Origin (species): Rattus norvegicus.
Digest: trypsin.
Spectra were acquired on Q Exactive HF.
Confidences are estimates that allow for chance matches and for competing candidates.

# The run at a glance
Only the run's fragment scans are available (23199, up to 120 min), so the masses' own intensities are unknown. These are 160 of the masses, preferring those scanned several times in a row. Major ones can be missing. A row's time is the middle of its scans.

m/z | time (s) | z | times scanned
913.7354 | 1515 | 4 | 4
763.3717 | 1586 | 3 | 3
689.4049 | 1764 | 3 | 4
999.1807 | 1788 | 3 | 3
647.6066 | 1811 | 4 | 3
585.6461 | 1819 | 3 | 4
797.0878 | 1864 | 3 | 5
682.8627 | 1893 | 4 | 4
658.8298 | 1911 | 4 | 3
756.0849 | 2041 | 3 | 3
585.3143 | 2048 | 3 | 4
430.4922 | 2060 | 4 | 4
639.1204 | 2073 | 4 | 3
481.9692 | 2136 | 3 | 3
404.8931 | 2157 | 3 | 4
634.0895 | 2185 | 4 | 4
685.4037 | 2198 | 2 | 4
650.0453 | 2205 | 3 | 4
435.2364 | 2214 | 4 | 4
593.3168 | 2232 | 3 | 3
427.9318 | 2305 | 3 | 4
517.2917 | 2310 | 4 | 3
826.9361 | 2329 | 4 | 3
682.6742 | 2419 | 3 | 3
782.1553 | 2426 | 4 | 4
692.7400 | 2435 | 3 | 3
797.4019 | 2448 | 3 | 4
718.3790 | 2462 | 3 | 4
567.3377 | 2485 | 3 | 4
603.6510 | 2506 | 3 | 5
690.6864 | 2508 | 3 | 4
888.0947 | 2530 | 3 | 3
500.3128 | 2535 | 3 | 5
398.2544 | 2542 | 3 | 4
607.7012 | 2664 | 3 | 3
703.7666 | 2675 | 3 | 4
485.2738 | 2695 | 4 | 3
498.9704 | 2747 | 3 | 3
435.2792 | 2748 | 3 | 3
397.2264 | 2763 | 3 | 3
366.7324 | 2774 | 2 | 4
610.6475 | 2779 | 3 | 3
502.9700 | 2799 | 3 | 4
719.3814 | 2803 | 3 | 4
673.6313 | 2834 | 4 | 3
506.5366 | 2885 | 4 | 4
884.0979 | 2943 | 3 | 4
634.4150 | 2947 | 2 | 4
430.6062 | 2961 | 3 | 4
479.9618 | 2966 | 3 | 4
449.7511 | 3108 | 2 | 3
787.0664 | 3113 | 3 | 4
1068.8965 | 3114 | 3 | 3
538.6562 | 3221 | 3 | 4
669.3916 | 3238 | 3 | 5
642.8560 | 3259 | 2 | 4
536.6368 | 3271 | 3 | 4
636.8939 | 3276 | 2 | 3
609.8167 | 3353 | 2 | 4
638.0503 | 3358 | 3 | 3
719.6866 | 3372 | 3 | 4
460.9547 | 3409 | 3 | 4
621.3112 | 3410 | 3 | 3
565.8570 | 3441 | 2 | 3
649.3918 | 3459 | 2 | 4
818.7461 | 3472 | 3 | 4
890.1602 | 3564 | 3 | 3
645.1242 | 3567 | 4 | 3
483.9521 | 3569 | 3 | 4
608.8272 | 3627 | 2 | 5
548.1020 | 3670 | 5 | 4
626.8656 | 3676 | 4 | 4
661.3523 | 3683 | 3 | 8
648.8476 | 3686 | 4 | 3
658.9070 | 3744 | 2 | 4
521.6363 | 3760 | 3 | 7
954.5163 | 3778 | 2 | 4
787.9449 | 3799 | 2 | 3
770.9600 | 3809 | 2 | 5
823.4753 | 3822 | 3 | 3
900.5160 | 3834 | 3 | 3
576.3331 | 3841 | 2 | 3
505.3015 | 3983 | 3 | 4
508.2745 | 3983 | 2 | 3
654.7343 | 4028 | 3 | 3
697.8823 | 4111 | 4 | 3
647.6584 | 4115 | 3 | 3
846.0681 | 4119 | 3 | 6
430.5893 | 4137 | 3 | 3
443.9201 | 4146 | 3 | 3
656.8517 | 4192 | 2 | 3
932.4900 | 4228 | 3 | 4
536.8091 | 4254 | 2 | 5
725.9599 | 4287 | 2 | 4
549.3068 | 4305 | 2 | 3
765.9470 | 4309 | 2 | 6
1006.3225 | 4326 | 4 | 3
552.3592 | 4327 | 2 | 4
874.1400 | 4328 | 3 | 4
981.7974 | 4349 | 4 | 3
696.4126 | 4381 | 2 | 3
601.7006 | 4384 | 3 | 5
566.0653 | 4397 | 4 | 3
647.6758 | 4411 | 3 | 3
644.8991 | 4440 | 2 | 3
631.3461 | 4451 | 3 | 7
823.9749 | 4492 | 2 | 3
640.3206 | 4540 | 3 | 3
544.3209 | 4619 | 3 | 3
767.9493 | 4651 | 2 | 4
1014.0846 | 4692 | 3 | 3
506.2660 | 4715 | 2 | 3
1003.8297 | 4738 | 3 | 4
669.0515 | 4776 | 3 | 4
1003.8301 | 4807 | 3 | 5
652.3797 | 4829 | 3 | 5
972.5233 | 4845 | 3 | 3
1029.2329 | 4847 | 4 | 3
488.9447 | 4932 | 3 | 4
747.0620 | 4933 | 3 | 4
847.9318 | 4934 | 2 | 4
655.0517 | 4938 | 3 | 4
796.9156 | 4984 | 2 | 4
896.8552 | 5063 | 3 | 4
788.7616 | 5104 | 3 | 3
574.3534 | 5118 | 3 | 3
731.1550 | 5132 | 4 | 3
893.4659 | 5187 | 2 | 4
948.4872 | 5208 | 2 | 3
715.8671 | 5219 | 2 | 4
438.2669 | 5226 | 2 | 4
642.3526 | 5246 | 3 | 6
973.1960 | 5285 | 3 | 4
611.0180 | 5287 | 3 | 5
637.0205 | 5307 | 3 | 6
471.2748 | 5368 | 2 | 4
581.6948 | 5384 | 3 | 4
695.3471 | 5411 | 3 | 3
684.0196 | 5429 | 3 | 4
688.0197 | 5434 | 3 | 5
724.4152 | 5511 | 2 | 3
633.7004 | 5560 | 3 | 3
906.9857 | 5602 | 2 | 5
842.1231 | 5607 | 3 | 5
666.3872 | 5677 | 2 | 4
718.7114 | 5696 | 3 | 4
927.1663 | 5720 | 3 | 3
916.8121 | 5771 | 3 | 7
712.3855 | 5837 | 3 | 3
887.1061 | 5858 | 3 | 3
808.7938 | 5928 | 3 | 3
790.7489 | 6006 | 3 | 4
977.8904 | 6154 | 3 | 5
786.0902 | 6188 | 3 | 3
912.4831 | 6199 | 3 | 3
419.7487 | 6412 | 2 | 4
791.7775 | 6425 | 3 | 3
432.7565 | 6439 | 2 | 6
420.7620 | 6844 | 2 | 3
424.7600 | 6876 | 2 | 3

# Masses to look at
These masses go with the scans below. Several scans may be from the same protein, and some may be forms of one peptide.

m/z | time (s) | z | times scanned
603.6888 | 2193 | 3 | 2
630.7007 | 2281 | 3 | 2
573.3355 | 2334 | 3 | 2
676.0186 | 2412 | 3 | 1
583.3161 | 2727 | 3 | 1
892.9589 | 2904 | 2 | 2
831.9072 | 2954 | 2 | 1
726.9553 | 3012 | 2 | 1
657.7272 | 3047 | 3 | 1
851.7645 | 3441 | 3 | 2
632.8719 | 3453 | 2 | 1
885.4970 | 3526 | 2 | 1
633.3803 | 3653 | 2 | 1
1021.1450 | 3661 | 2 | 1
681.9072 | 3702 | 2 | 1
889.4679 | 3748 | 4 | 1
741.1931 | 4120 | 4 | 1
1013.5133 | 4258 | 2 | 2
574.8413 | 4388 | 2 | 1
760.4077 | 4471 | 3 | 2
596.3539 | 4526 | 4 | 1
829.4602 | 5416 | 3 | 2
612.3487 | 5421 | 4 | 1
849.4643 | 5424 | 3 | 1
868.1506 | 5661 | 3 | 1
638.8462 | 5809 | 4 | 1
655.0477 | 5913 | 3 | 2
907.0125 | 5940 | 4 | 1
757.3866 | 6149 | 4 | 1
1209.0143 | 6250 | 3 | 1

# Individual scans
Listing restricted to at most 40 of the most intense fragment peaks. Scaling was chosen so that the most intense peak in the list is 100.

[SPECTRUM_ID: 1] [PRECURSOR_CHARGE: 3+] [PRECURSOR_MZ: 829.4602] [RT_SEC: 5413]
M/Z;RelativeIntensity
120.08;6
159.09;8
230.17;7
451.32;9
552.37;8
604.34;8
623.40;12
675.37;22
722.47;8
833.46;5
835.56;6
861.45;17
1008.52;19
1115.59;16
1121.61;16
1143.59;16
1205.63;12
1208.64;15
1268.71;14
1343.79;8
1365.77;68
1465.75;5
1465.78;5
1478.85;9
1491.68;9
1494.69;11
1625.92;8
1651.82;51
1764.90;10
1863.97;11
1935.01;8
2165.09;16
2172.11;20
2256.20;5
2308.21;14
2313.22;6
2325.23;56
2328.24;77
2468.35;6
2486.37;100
Identified fragments: 451.32 is y1, 552.37 is y2, 623.40 is y3, 722.47 is y4, 835.56 is y5, 1268.71 is y9, 1365.77 is y10, 1478.85 is y11, 1625.92 is y12, 604.34 is b3, 675.37 is b4, 861.45 is b5, 1008.52 is b6, 1121.61 is b7, 1651.82 is b12, 1764.90 is b13, 1863.97 is b14, 1935.01 is b15, 833.46 is a5, 2486.37 is precursor, 120.08 is F immonium, 159.09 is W immonium
ID: (+304.21)-GQNAWFLPPQADIVATK(+304.21) with a sodium ion in place of a proton (+21.982 Da) (unlocalised)
Probability correct: 90%
From: Amino acid transporter heavy chain SLC3A2 (Slc3a2, Q794F9)

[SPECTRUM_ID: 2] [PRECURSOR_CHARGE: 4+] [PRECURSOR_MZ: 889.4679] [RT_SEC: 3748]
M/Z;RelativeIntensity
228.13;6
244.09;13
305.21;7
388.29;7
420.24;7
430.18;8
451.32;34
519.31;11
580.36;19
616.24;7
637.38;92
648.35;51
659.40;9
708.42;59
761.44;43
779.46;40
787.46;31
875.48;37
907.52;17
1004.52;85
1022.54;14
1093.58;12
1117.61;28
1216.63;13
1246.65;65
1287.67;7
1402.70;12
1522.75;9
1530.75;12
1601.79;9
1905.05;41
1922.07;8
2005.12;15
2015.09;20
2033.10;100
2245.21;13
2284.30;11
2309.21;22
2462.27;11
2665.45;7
Identified fragments: 451.32 is y1, 580.36 is y2, 637.38 is y3, 708.42 is y4, 779.46 is y5, 907.52 is y7, 1022.54 is y8, 1093.58 is y9, 1522.75 is y13, 2309.21 is y17, 420.24 is b1, 519.31 is b2, 648.35 is b3, 761.44 is b4, 875.48 is b5, 1004.52 is b6, 1117.61 is b7, 1246.65 is b8, 1905.05 is b11, 2033.10 is b12, 2462.27 is b16, 2245.21 is y17-CH4SO, 2015.09 is b12-H2O, 2005.12 is a12, 228.13 is internal LN, 244.09 is internal NE, 430.18 is internal PM(+15.99)NA, 616.24 is internal PM(+15.99)NAAD, 659.40 is internal PEK(+304.21), 787.46 is internal PEK(+304.21)Q, 305.21 is tag ion
ID: (+304.21)-DVELNELEPEK(+304.21)QPM(+15.99)NAADGAAAGEK(+304.21)
Probability correct: 99%
From: Amino acid transporter heavy chain SLC3A2 (Slc3a2, Q794F9)

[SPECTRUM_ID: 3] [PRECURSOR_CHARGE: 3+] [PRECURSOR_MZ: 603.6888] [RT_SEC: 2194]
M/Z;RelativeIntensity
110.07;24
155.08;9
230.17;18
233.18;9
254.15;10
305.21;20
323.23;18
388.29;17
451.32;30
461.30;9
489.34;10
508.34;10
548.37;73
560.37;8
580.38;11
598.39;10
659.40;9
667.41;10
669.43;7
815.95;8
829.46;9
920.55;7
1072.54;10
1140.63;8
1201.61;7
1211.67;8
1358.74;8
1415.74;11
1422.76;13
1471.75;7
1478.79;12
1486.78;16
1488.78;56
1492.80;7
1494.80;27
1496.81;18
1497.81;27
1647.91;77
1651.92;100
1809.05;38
Identified fragments: 451.32 is y1, 598.39 is y2, 669.43 is y3, 829.46 is y4, 1072.54 is y6, 1140.63 is b4, 1211.67 is b5, 1358.74 is b6, 580.38 is y2-H2O, 1809.05 is precursor, 305.21 is tag ion
ID: (+304.21)-K(+304.21)NEC(+57.02)AFK(+304.21)
Probability correct: 90%
From: Semaphorin-4A (Sema4a, A6J676)

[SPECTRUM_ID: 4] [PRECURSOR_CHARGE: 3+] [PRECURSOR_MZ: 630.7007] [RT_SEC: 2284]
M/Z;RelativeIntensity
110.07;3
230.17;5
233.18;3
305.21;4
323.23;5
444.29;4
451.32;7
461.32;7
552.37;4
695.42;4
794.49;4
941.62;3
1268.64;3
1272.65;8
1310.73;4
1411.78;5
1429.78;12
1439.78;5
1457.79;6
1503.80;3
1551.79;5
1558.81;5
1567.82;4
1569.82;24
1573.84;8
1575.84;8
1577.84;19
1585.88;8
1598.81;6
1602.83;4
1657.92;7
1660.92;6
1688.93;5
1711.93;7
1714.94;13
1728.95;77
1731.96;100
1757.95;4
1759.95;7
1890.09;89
Identified fragments: 451.32 is y1, 552.37 is y2, 1429.78 is y10, 461.32 is b1, 1439.78 is b10, 1411.78 is y10-H2O, 695.42 is b4-NH3, 794.49 is b5-NH3, 1890.09 is precursor, 110.07 is H immonium, 305.21 is tag ion
ID: (+304.21)-RPPGVLH(+15.99)C(+57.02)TTK(+304.21)
Probability correct: 35%
Alternative assignments: other, probability 65%
From: 2',3'-cyclic-nucleotide 3'-phosphodiesterase (Cnp, P13233), if the peptide is right

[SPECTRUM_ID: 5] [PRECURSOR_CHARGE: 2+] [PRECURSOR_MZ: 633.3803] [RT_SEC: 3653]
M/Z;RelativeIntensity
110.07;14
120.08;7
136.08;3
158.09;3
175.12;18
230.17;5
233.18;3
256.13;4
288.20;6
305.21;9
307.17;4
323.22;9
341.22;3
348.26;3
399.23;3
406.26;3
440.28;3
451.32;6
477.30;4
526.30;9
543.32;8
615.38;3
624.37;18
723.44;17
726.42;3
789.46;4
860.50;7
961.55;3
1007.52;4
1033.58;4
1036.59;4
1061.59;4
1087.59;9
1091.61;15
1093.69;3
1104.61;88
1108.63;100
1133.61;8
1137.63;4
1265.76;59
Identified fragments: 175.12 is y1, 288.20 is y2, 543.32 is y5, 789.46 is y7, 860.50 is y8, 406.26 is b1, 477.30 is b2, 624.37 is b3, 723.44 is b4, 158.09 is y1-NH3, 526.30 is y5-NH3, 1265.76 is precursor, 256.13 is internal PSA, 120.08 is F immonium, 305.21 is tag ion
ID: (+304.21)-TAFVPSALR
Probability correct: 99%
From: long-chain-fatty-acid--CoA ligase (Slc27a3, A6J6L8)

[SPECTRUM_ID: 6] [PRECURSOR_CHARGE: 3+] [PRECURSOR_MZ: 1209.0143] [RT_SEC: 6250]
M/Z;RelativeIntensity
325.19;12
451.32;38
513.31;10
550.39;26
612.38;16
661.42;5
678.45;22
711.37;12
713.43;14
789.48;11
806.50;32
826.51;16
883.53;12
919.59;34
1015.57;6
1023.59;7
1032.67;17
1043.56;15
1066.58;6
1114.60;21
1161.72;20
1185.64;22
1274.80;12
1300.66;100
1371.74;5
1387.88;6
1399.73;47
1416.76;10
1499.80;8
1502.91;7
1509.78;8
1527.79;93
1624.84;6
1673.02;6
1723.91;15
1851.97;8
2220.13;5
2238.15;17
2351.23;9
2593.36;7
Identified fragments: 451.32 is y1, 550.39 is y2, 678.45 is y3, 806.50 is y4, 919.59 is y5, 1032.67 is y6, 1161.72 is y7, 1274.80 is y8, 1387.88 is y9, 1502.91 is y10, 1673.02 is y12, 513.31 is b2, 612.38 is b3, 713.43 is b4, 826.51 is b5, 883.53 is b6, 1043.56 is b7, 1114.60 is b8, 1185.64 is b9, 1300.66 is b10, 1399.73 is b11, 1527.79 is b12, 1624.84 is b13, 1723.91 is b14, 1851.97 is b15, 2238.15 is b19, 2351.23 is b20, 2593.36 is b22, 661.42 is y3-NH3, 789.48 is y4-NH3, 1509.78 is b12-H2O, 2220.13 is b19-H2O, 1015.57 is a7, 1371.74 is a11, 1499.80 is a12, 325.19 is internal VQP
ID: (+304.21)-AHVTLGC(+57.02)AADVQPVQTGLDLLEILQQVK(+304.21)
Probability correct: 99%
From: 2',3'-cyclic-nucleotide 3'-phosphodiesterase (Cnp, P13233)

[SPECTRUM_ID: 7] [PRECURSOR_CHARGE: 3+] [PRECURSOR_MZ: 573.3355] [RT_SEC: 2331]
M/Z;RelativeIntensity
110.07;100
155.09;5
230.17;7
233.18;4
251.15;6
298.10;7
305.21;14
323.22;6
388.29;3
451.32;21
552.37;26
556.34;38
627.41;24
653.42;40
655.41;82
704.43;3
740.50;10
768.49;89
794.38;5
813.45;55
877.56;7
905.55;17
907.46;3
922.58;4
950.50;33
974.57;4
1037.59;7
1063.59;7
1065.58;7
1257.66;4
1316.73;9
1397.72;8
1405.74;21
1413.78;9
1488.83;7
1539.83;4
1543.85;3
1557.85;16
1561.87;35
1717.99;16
Identified fragments: 451.32 is y1, 552.37 is y2, 653.42 is y3, 813.45 is y4, 950.50 is y5, 1063.59 is y6, 1316.73 is y9, 556.34 is b3, 655.41 is b4, 768.49 is b5, 905.55 is b6, 1065.58 is b7, 627.41 is a4, 740.50 is a5, 877.56 is a6, 1037.59 is a7, 1717.99 is precursor, 251.15 is internal LH, 298.10 is internal HC(+57.02), 110.07 is H immonium, 305.21 is tag ion
ID: (+304.21)-PPGVLHC(+57.02)TTK(+304.21)
Probability correct: 99%
From: 2',3'-cyclic-nucleotide 3'-phosphodiesterase (Cnp, P13233)

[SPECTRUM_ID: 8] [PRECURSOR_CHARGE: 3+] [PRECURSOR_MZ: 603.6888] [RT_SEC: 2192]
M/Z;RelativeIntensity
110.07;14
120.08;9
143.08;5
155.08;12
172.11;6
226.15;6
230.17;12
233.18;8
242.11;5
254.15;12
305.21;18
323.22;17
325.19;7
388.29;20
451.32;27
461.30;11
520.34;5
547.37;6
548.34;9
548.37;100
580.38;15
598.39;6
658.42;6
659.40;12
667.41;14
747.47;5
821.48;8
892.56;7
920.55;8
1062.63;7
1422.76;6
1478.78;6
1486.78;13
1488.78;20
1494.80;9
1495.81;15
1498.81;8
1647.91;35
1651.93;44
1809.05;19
Identified fragments: 451.32 is y1, 598.39 is y2, 580.38 is y2-H2O, 1809.05 is precursor, 120.08 is F immonium, 305.21 is tag ion
ID: (+304.21)-K(+304.21)NEC(+57.02)AFK(+304.21)
Probability correct: 90%
From: Semaphorin-4A (Sema4a, A6J676)

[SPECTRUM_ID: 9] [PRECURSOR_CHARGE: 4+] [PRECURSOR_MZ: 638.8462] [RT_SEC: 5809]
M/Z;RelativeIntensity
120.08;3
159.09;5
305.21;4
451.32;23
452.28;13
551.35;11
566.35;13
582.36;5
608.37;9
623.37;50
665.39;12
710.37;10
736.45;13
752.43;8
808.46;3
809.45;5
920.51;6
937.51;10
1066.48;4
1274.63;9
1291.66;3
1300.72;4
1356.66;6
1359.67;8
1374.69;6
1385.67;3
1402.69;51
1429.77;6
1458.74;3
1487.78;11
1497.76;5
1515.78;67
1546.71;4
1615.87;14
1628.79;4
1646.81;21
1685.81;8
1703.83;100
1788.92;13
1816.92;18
Identified fragments: 451.32 is y1, 566.35 is y2, 623.37 is y3, 736.45 is y4, 1429.77 is y10, 1615.87 is y12, 452.28 is b1, 551.35 is b2, 608.37 is b3, 665.39 is b4, 752.43 is b5, 809.45 is b6, 937.51 is b7, 1274.63 is b10, 1402.69 is b11, 1515.78 is b12, 1646.81 is b13, 1703.83 is b14, 1816.92 is b15, 1385.67 is b11-NH3, 1497.76 is b12-H2O, 1628.79 is b13-H2O, 1685.81 is b14-H2O, 1374.69 is a11, 1487.78 is a12, 1788.92 is a15, 120.08 is F immonium, 305.21 is tag ion
ID: (+304.21)-FVGGSGQVSEQIMGLLGDK(+304.21), carrying a sodium ion in place of a proton (+21.982 Da) at an undetermined site
Probability correct: 90%
From: Amine oxidase [flavin-containing] A (Maoa, P21396)

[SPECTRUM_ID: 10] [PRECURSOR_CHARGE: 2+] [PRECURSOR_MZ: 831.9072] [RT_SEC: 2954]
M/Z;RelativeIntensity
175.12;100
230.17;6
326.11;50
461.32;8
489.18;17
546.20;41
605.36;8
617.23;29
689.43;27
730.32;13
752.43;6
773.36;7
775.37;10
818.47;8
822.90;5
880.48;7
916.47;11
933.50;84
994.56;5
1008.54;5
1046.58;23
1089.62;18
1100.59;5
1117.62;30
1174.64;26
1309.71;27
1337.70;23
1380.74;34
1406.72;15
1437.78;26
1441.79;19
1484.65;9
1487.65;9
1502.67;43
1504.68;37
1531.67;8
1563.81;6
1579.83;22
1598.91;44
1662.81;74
Identified fragments: 175.12 is y1, 326.11 is y2, 489.18 is y3, 546.20 is y4, 617.23 is y5, 730.32 is y6, 461.32 is b1, 689.43 is b3, 818.47 is b4, 933.50 is b5, 1046.58 is b6, 1117.62 is b7, 1174.64 is b8, 1337.70 is b9, 916.47 is b5-NH3, 1100.59 is b7-NH3, 1089.62 is a7, 1309.71 is a9, 822.90 is precursor-H2O++, 1662.81 is precursor
ID: (+304.21)-RLDEDLAGYC(+47.98)R
Probability correct: 90%
From: 2',3'-cyclic-nucleotide 3'-phosphodiesterase (Cnp, P13233)

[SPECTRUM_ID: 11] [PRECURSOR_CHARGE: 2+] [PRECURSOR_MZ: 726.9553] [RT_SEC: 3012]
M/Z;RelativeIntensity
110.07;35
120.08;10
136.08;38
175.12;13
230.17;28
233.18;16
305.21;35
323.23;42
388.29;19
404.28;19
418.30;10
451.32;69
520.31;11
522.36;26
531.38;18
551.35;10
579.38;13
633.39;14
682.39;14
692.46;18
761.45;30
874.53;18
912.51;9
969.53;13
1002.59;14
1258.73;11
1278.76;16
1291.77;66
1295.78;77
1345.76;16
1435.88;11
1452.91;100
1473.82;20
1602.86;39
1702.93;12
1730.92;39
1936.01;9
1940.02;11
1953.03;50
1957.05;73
Identified fragments: 451.32 is y1, 579.38 is y2, 692.46 is y3, 520.31 is b2, 633.39 is b3, 761.45 is b4, 874.53 is b5, 1002.59 is b6, 1452.91 is precursor, 305.21 is tag ion
ID: (+304.21)-TNLQLQK(+304.21)
Probability correct: 99%
From: Rho family-interacting cell polarization regulator 2 (Ripor2, Q7TP54)

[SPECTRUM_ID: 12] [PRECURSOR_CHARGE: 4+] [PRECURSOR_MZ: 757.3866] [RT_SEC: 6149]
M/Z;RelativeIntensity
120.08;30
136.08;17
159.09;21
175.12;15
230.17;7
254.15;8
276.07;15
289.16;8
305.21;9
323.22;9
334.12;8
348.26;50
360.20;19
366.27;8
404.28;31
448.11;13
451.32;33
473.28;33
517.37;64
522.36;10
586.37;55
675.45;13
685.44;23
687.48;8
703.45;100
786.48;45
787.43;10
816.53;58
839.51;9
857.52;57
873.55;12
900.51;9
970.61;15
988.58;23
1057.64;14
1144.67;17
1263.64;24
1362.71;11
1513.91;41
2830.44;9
Identified fragments: 175.12 is y1, 289.16 is y2, 360.20 is y3, 473.28 is y4, 586.37 is y5, 685.44 is y6, 786.48 is y7, 857.52 is y8, 970.61 is y9, 1057.64 is y10, 1144.67 is y11, 404.28 is b1, 517.37 is b2, 703.45 is b3, 816.53 is b4, 873.55 is b5, 988.58 is b6, 1263.64 is b8, 1362.71 is b9, 839.51 is y8-H2O, 675.45 is a3, 276.07 is internal DC(+57.02), 448.11 is internal GDC(+57.02)D, 159.09 is W immonium, 305.21 is tag ion
ID: (+304.21)-VLWLGDC(+57.02)DVTDSGC(+57.02)SSLATVLLANR
Probability correct: 99%
From: Ribonuclease inhibitor (Rnh1, P29315)

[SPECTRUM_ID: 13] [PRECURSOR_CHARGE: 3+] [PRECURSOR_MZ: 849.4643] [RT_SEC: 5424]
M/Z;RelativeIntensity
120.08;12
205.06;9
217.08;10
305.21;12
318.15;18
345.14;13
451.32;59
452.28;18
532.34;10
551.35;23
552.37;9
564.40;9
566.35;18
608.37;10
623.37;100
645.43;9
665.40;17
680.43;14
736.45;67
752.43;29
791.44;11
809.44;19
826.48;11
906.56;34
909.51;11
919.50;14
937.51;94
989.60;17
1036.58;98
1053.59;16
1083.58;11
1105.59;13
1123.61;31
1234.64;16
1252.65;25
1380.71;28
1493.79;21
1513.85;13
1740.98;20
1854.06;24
Relative to scan 9, this peptide measures about 5.98 Da lighter. The peaks in common include that scan's b4, b5, b6, b7, y1, y2, y3 and y4.
Identified fragments: 451.32 is y1, 566.35 is y2, 623.37 is y3, 736.45 is y4, 906.56 is y6, 1053.59 is y7, 452.28 is b1, 551.35 is b2, 608.37 is b3, 665.40 is b4, 752.43 is b5, 809.44 is b6, 937.51 is b7, 1036.58 is b8, 1123.61 is b9, 1252.65 is b10, 1380.71 is b11, 1493.79 is b12, 989.60 is y7-CH4SO, 791.44 is b6-H2O, 919.50 is b7-H2O, 1105.59 is b9-H2O, 1234.64 is b10-H2O, 909.51 is a7, 205.06 is internal M(+15.99)G, 217.08 is internal SE, 318.15 is internal IM(+15.99)G, 345.14 is internal SEQ, 120.08 is F immonium, 305.21 is tag ion
ID: (+304.21)-FVGGSGQVSEQIM(+15.99)GLLGDK(+304.21)
Probability correct: 99%
From: Amine oxidase [flavin-containing] A (Maoa, P21396)

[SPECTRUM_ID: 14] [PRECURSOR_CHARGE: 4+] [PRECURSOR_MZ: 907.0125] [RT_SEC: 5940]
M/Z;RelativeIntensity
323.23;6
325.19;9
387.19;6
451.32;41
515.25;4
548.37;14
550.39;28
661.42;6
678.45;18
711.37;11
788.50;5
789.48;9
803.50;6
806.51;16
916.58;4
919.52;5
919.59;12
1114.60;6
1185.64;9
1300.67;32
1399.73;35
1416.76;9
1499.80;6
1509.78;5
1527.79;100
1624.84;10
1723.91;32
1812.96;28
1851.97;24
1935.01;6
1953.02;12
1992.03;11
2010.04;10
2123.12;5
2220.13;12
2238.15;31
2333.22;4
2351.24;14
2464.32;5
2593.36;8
The same neutral mass as scan 6, in a different charge state, but 5 min earlier. Recurring here: that scan's b19, b20, b22, y1, y2, y3, y4 and y5.
Identified fragments: 451.32 is y1, 550.39 is y2, 678.45 is y3, 806.51 is y4, 919.59 is y5, 1114.60 is b8, 1185.64 is b9, 1300.67 is b10, 1399.73 is b11, 1527.79 is b12, 1624.84 is b13, 1723.91 is b14, 1851.97 is b15, 1953.02 is b16, 2010.04 is b17, 2123.12 is b18, 2238.15 is b19, 2351.24 is b20, 2464.32 is b21, 2593.36 is b22, 661.42 is y3-NH3, 788.50 is y4-H2O, 789.48 is y4-NH3, 1509.78 is b12-H2O, 1935.01 is b16-H2O, 1992.03 is b17-H2O, 2220.13 is b19-H2O, 2333.22 is b20-H2O, 1499.80 is a12, 325.19 is internal VQP, 387.19 is internal TGLD
ID: (+304.21)-AHVTLGC(+57.02)AADVQPVQTGLDLLEILQQVK(+304.21)
Probability correct: 99%
From: 2',3'-cyclic-nucleotide 3'-phosphodiesterase (Cnp, P13233)

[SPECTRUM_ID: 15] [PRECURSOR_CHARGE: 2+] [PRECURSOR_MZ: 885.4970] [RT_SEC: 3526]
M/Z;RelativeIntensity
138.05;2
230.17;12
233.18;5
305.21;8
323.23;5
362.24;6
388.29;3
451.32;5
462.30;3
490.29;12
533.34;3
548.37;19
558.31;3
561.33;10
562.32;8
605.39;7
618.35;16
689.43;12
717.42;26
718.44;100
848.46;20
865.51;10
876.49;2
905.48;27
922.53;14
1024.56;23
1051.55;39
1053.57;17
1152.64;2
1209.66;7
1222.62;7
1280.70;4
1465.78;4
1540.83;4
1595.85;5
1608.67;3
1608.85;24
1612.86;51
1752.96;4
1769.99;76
Identified fragments: 451.32 is y1, 548.37 is y2, 605.39 is y3, 718.44 is y4, 865.51 is y5, 922.53 is y6, 1053.57 is y7, 1152.64 is y8, 1209.66 is y9, 1280.70 is y10, 362.24 is b1, 490.29 is b2, 561.33 is b3, 618.35 is b4, 717.42 is b5, 848.46 is b6, 905.48 is b7, 1222.62 is b10, 462.30 is a2, 533.34 is a3, 689.43 is a5, 876.49 is precursor-H2O++, 1769.99 is precursor, 305.21 is tag ion
ID: (+304.21)-GQAGVMGFP(+15.99)GPK(+304.21)
Probability correct: 99%
From: Collagen alpha-1(I) chain (Col1a1, P02454)

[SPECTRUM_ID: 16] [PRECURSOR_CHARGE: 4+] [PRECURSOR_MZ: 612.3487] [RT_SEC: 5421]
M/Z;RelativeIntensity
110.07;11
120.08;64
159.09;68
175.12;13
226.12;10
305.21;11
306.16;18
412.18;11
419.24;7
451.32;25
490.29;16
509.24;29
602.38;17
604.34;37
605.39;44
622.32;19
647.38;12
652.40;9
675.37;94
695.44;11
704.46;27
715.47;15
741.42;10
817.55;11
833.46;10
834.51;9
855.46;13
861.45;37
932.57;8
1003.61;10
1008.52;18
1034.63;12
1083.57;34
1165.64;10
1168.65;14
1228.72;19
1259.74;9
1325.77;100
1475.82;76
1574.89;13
Relative to scan 1, this peptide measures about 39.99 Da lighter. Recurring here: that scan's b3, b4, b5, b6 and y1. Moved by the same mass: that scan's y9 to 1228.72, y10 to 1325.77.
Identified fragments: 451.32 is y1, 605.39 is y3, 704.46 is y4, 817.55 is y5, 932.57 is y6, 1003.61 is y7, 1228.72 is y9, 1325.77 is y10, 490.29 is b2, 604.34 is b3, 675.37 is b4, 861.45 is b5, 1008.52 is b6, 647.38 is a4, 833.46 is a5, 226.12 is internal PQ, 412.18 is internal PQAD, 509.24 is internal PPQAD, 622.32 is internal PPQADI, 120.08 is F immonium, 159.09 is W immonium, 305.21 is tag ion
ID: (+304.21)-GQNAWFLPPQADIVAT(-18.01)K(+304.21)
Probability correct: 90%
From: Amino acid transporter heavy chain SLC3A2 (Slc3a2, Q794F9)

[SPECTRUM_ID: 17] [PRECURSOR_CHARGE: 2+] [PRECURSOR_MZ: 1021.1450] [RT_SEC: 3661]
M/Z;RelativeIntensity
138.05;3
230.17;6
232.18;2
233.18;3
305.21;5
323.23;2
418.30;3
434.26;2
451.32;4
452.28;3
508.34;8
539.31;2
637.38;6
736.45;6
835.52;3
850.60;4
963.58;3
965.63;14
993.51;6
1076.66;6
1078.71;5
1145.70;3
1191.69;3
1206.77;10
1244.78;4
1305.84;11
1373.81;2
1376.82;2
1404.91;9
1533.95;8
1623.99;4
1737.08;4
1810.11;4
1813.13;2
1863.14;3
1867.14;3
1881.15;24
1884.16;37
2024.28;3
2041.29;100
Identified fragments: 451.32 is y1, 508.34 is y2, 637.38 is y3, 736.45 is y4, 835.52 is y5, 963.58 is y6, 1076.66 is y7, 1191.69 is y8, 1623.99 is y9, 418.30 is b1, 850.60 is b2, 965.63 is b3, 1078.71 is b4, 1206.77 is b5, 1305.84 is b6, 1404.91 is b7, 1533.95 is b8, 2041.29 is precursor, 305.21 is tag ion
ID: (+304.21)-LK(+304.21)DIQVVEGK(+304.21)
Probability correct: 99%
From: NudC domain-containing protein 1 (Nudcd1, A0A9K3Y8F7)

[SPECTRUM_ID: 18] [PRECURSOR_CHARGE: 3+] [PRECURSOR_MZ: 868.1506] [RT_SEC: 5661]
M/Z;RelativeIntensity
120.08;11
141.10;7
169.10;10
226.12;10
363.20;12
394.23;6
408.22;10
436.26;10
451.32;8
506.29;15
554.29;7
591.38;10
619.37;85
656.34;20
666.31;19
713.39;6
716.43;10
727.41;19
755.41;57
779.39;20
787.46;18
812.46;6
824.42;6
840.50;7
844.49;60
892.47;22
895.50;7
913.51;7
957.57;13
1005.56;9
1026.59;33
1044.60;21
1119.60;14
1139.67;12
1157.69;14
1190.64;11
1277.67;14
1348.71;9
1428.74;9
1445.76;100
Identified fragments: 363.20 is y3, 666.31 is y6, 779.39 is y7, 892.47 is y8, 1005.56 is y9, 1119.60 is y10, 1190.64 is y11, 1277.67 is y12, 1348.71 is y13, 1445.76 is y14, 506.29 is b2, 619.37 is b3, 716.43 is b4, 787.46 is b5, 844.49 is b6, 957.57 is b7, 1044.60 is b8, 1157.69 is b9, 1428.74 is y14-NH3, 1026.59 is b8-H2O, 1139.67 is b9-H2O, 591.38 is a3, 141.10 is internal PA-CO, 169.10 is internal PA, 226.12 is internal PAG, 554.29 is internal PASANL
ID: (+304.21)-SNLPAGISLPASANLLLSTDSTR
Probability correct: 99%
From: Amino acid transporter heavy chain SLC3A2 (Slc3a2, Q794F9)

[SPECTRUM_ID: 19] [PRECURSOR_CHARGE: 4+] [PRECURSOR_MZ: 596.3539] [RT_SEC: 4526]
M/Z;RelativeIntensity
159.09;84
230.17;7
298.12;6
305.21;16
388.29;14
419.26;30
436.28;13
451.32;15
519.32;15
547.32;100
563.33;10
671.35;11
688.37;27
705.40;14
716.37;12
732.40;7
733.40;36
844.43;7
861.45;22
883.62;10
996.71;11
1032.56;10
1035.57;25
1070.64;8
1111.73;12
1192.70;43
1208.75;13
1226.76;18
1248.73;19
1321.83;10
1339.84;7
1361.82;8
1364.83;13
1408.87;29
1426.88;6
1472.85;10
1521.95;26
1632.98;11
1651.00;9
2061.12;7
Identified fragments: none
ID: none found

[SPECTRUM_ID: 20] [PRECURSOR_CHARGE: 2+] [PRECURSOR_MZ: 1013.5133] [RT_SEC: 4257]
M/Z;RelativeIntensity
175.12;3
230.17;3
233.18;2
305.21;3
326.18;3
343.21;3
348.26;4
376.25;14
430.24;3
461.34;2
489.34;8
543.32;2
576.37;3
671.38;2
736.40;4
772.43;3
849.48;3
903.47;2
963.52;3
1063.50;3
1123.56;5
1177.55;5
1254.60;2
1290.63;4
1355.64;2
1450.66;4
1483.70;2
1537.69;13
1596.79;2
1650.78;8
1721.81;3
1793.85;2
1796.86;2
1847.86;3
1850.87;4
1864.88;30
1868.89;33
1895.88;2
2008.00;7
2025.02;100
Identified fragments: 175.12 is y1, 343.21 is y3, 430.24 is y4, 543.32 is y5, 671.38 is y6, 772.43 is y7, 903.47 is y8, 1063.50 is y9, 1177.55 is y10, 1290.63 is y11, 1450.66 is y12, 1537.69 is y13, 1650.78 is y14, 376.25 is b1, 489.34 is b2, 576.37 is b3, 736.40 is b4, 849.48 is b5, 963.52 is b6, 1123.56 is b7, 1254.60 is b8, 1355.64 is b9, 1483.70 is b10, 1596.79 is b11, 326.18 is y3-NH3, 348.26 is a1, 461.34 is a2, 305.21 is tag ion
ID: (+304.21)-AISC(+57.02)LNC(+57.02)MTQLSPAR
Probability correct: 99%
From: Wolframin ER transmembrane glycoprotein (Wfs1, E9PT53)

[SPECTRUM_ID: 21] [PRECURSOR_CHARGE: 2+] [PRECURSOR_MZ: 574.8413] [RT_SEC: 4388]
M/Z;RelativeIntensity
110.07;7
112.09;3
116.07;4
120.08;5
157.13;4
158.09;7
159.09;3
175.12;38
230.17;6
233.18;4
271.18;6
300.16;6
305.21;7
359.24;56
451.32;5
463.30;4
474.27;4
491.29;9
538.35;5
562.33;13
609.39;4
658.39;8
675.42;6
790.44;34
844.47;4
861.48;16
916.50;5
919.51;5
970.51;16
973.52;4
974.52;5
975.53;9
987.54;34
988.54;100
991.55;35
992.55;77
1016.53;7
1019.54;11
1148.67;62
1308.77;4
Identified fragments: 175.12 is y1, 359.24 is y3, 474.27 is y4, 658.39 is y6, 491.29 is b1, 562.33 is b2, 675.42 is b3, 790.44 is b4, 861.48 is b5, 158.09 is y1-NH3, 271.18 is y2-NH3, 463.30 is a1, 1148.67 is precursor, 300.16 is internal ALD, 112.09 is R-NH3 immonium, 159.09 is W immonium, 305.21 is tag ion
ID: (+304.21)-WALDALR
Probability correct: 99%
From: Rho guanine nucleotide exchange factor 12 (Arhgef12, Q5BMA6)

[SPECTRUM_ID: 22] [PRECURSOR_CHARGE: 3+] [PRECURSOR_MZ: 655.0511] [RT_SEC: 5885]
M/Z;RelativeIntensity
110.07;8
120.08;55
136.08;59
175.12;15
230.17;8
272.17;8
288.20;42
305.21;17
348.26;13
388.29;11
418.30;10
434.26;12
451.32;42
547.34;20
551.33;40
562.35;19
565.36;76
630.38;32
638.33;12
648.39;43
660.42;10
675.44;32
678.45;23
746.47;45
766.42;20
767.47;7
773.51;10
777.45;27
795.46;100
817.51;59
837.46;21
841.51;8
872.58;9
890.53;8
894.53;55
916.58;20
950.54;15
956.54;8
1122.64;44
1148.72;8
Identified fragments: 451.32 is y1, 565.36 is y2, 678.45 is y3, 841.51 is y4, 956.54 is y5, 434.26 is b1, 547.34 is b2, 648.39 is b3, 795.46 is b4, 894.53 is b5, 1122.64 is b7, 630.38 is b3-H2O, 777.45 is b4-H2O, 120.08 is F immonium, 136.08 is Y immonium, 305.21 is tag ion
ID: (+304.21)-ELTFVLDYINK(+304.21)
Probability correct: 99%
From: WD repeat-containing protein 75 (Wdr75, A6INT4)

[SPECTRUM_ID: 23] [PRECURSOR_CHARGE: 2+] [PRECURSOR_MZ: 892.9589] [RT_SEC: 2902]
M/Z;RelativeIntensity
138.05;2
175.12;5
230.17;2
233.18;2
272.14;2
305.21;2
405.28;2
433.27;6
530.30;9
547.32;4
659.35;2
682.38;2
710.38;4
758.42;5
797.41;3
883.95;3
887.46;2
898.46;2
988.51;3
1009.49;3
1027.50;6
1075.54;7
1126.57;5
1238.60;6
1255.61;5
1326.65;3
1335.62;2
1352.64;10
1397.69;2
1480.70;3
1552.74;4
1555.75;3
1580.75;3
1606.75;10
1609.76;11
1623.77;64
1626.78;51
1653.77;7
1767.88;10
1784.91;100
Identified fragments: 175.12 is y1, 530.30 is y5, 659.35 is y6, 758.42 is y7, 887.46 is y8, 988.51 is y9, 1075.54 is y10, 1238.60 is y11, 1352.64 is y12, 433.27 is b1, 547.32 is b2, 710.38 is b3, 797.41 is b4, 898.46 is b5, 1027.50 is b6, 1126.57 is b7, 1255.61 is b8, 1326.65 is b9, 1397.69 is b10, 272.14 is y2-NH3, 1335.62 is y12-NH3, 1009.49 is b6-H2O, 405.28 is a1, 682.38 is a3, 883.95 is precursor-H2O++, 1784.91 is precursor, 305.21 is tag ion
ID: (+304.21)-QNYSTEVEAAVNR
Probability correct: 99%
From: Rho family-interacting cell polarization regulator 2 (Ripor2, Q7TP54) (or a close relative)

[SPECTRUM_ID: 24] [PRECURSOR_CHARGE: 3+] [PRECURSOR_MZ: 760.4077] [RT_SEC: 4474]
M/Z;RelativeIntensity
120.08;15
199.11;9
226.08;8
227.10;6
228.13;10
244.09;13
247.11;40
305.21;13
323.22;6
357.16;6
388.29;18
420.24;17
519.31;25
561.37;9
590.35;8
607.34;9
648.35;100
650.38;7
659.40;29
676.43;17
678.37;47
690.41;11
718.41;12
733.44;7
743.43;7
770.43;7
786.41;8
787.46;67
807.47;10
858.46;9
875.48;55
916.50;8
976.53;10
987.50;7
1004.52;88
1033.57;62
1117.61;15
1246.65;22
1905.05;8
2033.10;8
Against scan 2, the neutral mass is about 1275.64 Da lighter. The peaks in common include scan 2's b2, b3, b5, b6, b7, b8, b11 and b12. Moved by the same mass: that scan's y13 to 247.11 (y2 here), y17 to 1033.57 (y6 here).
Identified fragments: 247.11 is y2, 807.47 is y4, 1033.57 is y6, 420.24 is b1, 519.31 is b2, 648.35 is b3, 875.48 is b5, 1004.52 is b6, 1117.61 is b7, 1246.65 is b8, 1905.05 is b11, 2033.10 is b12, 357.16 is y3-H2O, 743.43 is b4-H2O, 987.50 is b6-NH3, 976.53 is a6, 199.11 is internal EP-CO, 226.08 is internal NE-H2O, 227.10 is internal EP, 228.13 is internal LN, 244.09 is internal NE, 561.37 is internal K(+304.21)Q, 659.40 is internal PEK(+304.21), 690.41 is internal EK(+304.21)Q, 787.46 is internal PEK(+304.21)Q, 305.21 is tag ion
ID: (+304.21)-DVELNELEPEK(+304.21)QPM
Probability correct: 99%
From: Amino acid transporter heavy chain SLC3A2 (Slc3a2, Q794F9)

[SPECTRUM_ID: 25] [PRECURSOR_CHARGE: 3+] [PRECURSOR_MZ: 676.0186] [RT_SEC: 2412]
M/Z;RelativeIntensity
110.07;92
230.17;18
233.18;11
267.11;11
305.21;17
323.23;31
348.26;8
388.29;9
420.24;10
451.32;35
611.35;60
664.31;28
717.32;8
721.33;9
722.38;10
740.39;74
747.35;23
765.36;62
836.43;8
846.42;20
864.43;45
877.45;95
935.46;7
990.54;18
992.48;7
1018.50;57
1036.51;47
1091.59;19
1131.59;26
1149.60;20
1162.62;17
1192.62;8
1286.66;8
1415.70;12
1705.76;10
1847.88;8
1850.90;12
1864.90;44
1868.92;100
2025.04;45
Identified fragments: 451.32 is y1, 611.35 is y2, 740.39 is y3, 877.45 is y4, 990.54 is y5, 1091.59 is y6, 1162.62 is y7, 420.24 is b1, 664.31 is b3, 765.36 is b4, 864.43 is b5, 935.46 is b6, 1036.51 is b7, 1149.60 is b8, 1286.66 is b9, 1415.70 is b10, 722.38 is y3-H2O, 747.35 is b4-H2O, 846.42 is b5-H2O, 1018.50 is b7-H2O, 1131.59 is b8-H2O, 836.43 is a5, 267.11 is internal HE, 110.07 is H immonium, 305.21 is tag ion
ID: (+304.21)-DEDTVATLHEC(+57.02)K(+304.21)
Probability correct: 99%
From: 2',3'-cyclic-nucleotide 3'-phosphodiesterase (Cnp, P13233)

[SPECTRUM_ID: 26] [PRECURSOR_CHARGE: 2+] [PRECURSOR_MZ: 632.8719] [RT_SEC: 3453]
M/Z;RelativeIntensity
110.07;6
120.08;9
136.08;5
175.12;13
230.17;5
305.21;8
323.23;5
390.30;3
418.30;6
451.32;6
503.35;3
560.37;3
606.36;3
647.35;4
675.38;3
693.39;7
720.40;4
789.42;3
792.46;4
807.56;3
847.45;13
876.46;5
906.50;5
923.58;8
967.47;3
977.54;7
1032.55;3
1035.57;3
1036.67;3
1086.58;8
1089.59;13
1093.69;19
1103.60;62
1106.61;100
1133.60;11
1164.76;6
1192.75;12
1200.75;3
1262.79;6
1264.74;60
Identified fragments: 175.12 is y1, 847.45 is y8, 418.30 is b1, 606.36 is b3, 693.39 is b4, 792.46 is b5, 906.50 is b6, 977.54 is b7, 675.38 is b4-H2O, 390.30 is a1, 1264.74 is precursor, 305.21 is tag ion
ID: (+304.21)-IGMSVNAIR
Probability correct: 90%
From: Transcription elongation factor A protein 1 (Tcea1, Q4KLL0)

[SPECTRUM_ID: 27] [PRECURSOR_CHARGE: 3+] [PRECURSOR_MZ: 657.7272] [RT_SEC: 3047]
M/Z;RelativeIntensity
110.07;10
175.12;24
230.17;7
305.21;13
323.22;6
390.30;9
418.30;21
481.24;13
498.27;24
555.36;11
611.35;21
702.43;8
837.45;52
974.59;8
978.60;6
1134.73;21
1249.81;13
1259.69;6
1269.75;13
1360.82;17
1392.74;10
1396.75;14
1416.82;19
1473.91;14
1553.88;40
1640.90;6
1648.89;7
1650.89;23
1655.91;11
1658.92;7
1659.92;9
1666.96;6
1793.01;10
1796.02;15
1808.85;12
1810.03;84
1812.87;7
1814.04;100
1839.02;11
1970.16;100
Identified fragments: 175.12 is y1, 498.27 is y4, 611.35 is y5, 837.45 is y7, 1269.75 is y8, 1416.82 is y9, 1553.88 is y10, 418.30 is b1, 555.36 is b2, 702.43 is b3, 1134.73 is b4, 1360.82 is b6, 1473.91 is b7, 481.24 is y4-NH3, 390.30 is a1, 110.07 is H immonium, 305.21 is tag ion
ID: (+304.21)-IHFK(+304.21)PELPPER
Probability correct: 99%
From: Amine oxidase [flavin-containing] A (Maoa, P21396)

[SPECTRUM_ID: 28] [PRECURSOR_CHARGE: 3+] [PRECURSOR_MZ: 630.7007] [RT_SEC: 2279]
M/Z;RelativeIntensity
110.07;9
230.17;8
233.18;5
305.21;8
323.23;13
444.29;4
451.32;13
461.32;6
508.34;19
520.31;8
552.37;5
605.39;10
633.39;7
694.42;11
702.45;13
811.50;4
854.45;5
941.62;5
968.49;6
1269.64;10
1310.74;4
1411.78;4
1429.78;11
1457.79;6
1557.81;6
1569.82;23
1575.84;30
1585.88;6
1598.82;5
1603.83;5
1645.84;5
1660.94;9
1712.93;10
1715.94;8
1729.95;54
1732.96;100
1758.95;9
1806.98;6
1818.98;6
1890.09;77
Identified fragments: 451.32 is y1, 552.37 is y2, 1429.78 is y10, 461.32 is b1, 1411.78 is y10-H2O, 1890.09 is precursor, 110.07 is H immonium, 305.21 is tag ion
ID: (+304.21)-RPP(+15.99)GVLHC(+57.02)TTK(+304.21)
Probability correct: 35%
Alternative assignments: other, probability 65%
From: 2',3'-cyclic-nucleotide 3'-phosphodiesterase (Cnp, P13233), if the peptide is right

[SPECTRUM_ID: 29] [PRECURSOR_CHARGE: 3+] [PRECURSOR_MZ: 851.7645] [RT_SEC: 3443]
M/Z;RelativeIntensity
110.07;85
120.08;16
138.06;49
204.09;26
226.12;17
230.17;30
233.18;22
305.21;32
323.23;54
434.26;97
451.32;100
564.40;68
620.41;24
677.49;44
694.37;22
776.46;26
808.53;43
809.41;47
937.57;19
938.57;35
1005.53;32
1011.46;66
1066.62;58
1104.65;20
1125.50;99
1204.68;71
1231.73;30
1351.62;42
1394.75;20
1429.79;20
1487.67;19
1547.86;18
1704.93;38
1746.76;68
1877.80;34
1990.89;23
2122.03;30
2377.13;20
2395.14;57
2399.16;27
Identified fragments: 451.32 is y1, 564.40 is y2, 677.49 is y3, 808.53 is y4, 937.57 is y5, 1066.62 is y6, 434.26 is b1, 694.37 is b3, 809.41 is b4, 1011.46 is b6, 1125.50 is b7, 1487.67 is b10, 226.12 is internal PQ, 110.07 is H immonium, 305.21 is tag ion
ID: (+304.21)-EPYDSDNPQHEEMLLK(+304.21)
Probability correct: 99%
From: ELMO domain containing 1 (Elmod1, A0A8I6GJG9)

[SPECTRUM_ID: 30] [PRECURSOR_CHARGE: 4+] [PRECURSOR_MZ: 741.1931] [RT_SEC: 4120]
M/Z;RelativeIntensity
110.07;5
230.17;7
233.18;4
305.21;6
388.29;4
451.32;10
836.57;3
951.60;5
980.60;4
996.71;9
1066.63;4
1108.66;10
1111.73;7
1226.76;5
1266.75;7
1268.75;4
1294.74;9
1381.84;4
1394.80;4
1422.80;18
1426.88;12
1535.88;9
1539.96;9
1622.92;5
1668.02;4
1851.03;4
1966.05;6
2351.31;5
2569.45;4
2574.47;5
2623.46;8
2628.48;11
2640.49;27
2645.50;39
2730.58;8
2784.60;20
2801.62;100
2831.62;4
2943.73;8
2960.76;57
Identified fragments: 451.32 is y1, 996.71 is y3, 1111.73 is y4, 1226.76 is y5, 1426.88 is y7, 1539.96 is y8, 1668.02 is y9, 980.60 is b3, 1108.66 is b4, 1294.74 is b5, 1422.80 is b6, 1535.88 is b7, 1622.92 is b8, 1851.03 is b10, 1966.05 is b11, 1266.75 is a5, 1394.80 is a6, 305.21 is tag ion
ID: (+304.21)-EK(+304.21)NQWQLSLDDLK(+304.21)K(+304.21)
Probability correct: 99%
From: 2',3'-cyclic-nucleotide 3'-phosphodiesterase (Cnp, P13233)

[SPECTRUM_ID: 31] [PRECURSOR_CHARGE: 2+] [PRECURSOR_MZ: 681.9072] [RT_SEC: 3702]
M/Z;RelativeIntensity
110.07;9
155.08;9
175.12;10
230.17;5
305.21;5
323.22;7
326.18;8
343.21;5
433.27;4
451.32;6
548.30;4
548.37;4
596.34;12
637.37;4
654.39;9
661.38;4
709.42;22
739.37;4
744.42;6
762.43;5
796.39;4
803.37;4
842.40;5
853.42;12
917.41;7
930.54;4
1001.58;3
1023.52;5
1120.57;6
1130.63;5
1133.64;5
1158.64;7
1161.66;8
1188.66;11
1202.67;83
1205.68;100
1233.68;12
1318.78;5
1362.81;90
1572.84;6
Identified fragments: 175.12 is y1, 343.21 is y3, 654.39 is y6, 930.54 is y8, 1001.58 is y9, 433.27 is b2, 596.34 is b3, 709.42 is b4, 326.18 is y3-NH3, 637.37 is y6-NH3, 1362.81 is precursor, 305.21 is tag ion
ID: (+304.21)-GAYLPLTPAR
Probability correct: 99%
From: long-chain-fatty-acid--CoA ligase (Slc27a3, A6J6L8)

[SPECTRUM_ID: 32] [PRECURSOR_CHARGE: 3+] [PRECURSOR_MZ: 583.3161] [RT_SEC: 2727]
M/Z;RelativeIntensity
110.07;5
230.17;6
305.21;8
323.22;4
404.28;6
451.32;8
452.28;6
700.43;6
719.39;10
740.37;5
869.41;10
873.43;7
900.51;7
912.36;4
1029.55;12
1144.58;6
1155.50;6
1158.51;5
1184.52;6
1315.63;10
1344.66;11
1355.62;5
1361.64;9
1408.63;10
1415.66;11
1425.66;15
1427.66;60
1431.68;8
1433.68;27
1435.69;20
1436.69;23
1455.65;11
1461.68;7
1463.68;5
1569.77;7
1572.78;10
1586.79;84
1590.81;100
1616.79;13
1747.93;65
Identified fragments: 451.32 is y1, 900.51 is y6, 1029.55 is y7, 1144.58 is y8, 1344.66 is y10, 404.28 is b1, 719.39 is b4, 1747.93 is precursor, 305.21 is tag ion
ID: (+304.21)-VAEDEAEAGVK(+304.21), carrying a sodium ion in place of a proton (+21.982 Da) at an undetermined site
Probability correct: 40%
Alternative assignments: other, probability 60%
From: Amino acid transporter heavy chain SLC3A2 (Slc3a2, Q794F9), if the peptide is right

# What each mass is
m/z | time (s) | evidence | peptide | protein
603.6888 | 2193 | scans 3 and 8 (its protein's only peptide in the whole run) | (+304.21)-K(+304.21)NEC(+57.02)AFK(+304.21) | Sema4a (rests on one peptide)
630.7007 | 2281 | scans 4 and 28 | (+304.21)-RPPGVLH(+15.99)C(+57.02)TTK(+304.21) (only a guess) | Cnp, if the peptide is right
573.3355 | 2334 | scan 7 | (+304.21)-PPGVLHC(+57.02)TTK(+304.21) | Cnp
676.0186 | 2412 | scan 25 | (+304.21)-DEDTVATLHEC(+57.02)K(+304.21) | Cnp
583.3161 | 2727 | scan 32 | (+304.21)-VAEDEAEAGVK(+304.21) + a sodium ion in place of a proton (+21.982 Da) (site open) (only a guess) | Slc3a2, if the peptide is right
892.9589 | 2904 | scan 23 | (+304.21)-QNYSTEVEAAVNR | Ripor2 (or a close relative)
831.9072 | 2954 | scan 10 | (+304.21)-RLDEDLAGYC(+47.98)R | Cnp
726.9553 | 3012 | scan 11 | (+304.21)-TNLQLQK(+304.21) | Ripor2
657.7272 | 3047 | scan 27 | (+304.21)-IHFK(+304.21)PELPPER | Maoa
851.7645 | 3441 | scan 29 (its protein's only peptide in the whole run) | (+304.21)-EPYDSDNPQHEEMLLK(+304.21) | Elmod1 (rests on one peptide)
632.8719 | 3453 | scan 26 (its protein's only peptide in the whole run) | (+304.21)-IGMSVNAIR | Tcea1 (rests on one peptide)
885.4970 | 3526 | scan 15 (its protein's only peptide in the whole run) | (+304.21)-GQAGVMGFP(+15.99)GPK(+304.21) | Col1a1 (rests on one peptide)
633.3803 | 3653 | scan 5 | (+304.21)-TAFVPSALR | Slc27a3
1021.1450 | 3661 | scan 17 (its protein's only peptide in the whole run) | (+304.21)-LK(+304.21)DIQVVEGK(+304.21) | Nudcd1 (rests on one peptide)
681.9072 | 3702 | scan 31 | (+304.21)-GAYLPLTPAR | Slc27a3
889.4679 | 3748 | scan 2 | (+304.21)-DVELNELEPEK(+304.21)QPM(+15.99)NAADGAAAGEK(+304.21) | Slc3a2
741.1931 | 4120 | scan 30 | (+304.21)-EK(+304.21)NQWQLSLDDLK(+304.21)K(+304.21) | Cnp
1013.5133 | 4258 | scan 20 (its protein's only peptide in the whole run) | (+304.21)-AISC(+57.02)LNC(+57.02)MTQLSPAR | Wfs1 (rests on one peptide)
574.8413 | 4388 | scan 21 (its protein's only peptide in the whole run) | (+304.21)-WALDALR | Arhgef12 (rests on one peptide)
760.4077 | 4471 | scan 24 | (+304.21)-DVELNELEPEK(+304.21)QPM | Slc3a2
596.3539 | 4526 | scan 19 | not assigned | -
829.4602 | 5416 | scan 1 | (+304.21)-GQNAWFLPPQADIVATK(+304.21) + a sodium ion in place of a proton (+21.982 Da) (site open) | Slc3a2
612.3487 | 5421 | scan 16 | (+304.21)-GQNAWFLPPQADIVAT(-18.01)K(+304.21) | Slc3a2
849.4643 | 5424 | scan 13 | (+304.21)-FVGGSGQVSEQIM(+15.99)GLLGDK(+304.21) | Maoa
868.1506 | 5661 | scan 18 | (+304.21)-SNLPAGISLPASANLLLSTDSTR | Slc3a2
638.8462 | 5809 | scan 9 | (+304.21)-FVGGSGQVSEQIMGLLGDK(+304.21) with a sodium ion in place of a proton (+21.982 Da); the site is not settled | Maoa
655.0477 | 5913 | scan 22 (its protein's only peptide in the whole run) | (+304.21)-ELTFVLDYINK(+304.21) | Wdr75 (rests on one peptide)
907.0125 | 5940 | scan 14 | (+304.21)-AHVTLGC(+57.02)AADVQPVQTGLDLLEILQQVK(+304.21) | Cnp
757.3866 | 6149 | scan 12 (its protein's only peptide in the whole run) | (+304.21)-VLWLGDC(+57.02)DVTDSGC(+57.02)SSLATVLLANR | Rnh1 (rests on one peptide)
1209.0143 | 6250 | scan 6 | (+304.21)-AHVTLGC(+57.02)AADVQPVQTGLDLLEILQQVK(+304.21) | Cnp

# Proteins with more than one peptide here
- Scans 1, 2, 16, 18 and 24: 4 peptides of Amino acid transporter heavy chain SLC3A2 (Slc3a2, Q794F9). These scans cover residues 11-35, 207-223 and 475-497 of its 527 residues. Scan 32 may belong here too.
- Scans 5 and 31: 2 peptides of long-chain-fatty-acid--CoA ligase (Slc27a3, A6J6L8). These scans cover residues 178-186 and 647-656 of its 667 residues.
- Scans 6, 7, 10, 14, 25 and 30: 5 peptides of 2',3'-cyclic-nucleotide 3'-phosphodiesterase (Cnp, P13233). These scans cover residues 39-50, 102-112, 162-175, 245-254 and 328-355 of its 420 residues. Scans 4 and 28 may belong here too.
- Scans 9, 13 and 27: 2 peptides of Amine oxidase [flavin-containing] A (Maoa, P21396). These scans cover residues 219-237 and 281-291 of its 526 residues.
- Scans 11 and 23: 2 peptides of Rho family-interacting cell polarization regulator 2 (Ripor2, Q7TP54). These scans cover residues 1097-1103 and 1157-1169 of its 1310 residues. 1 of the peptides could also come from a close relative.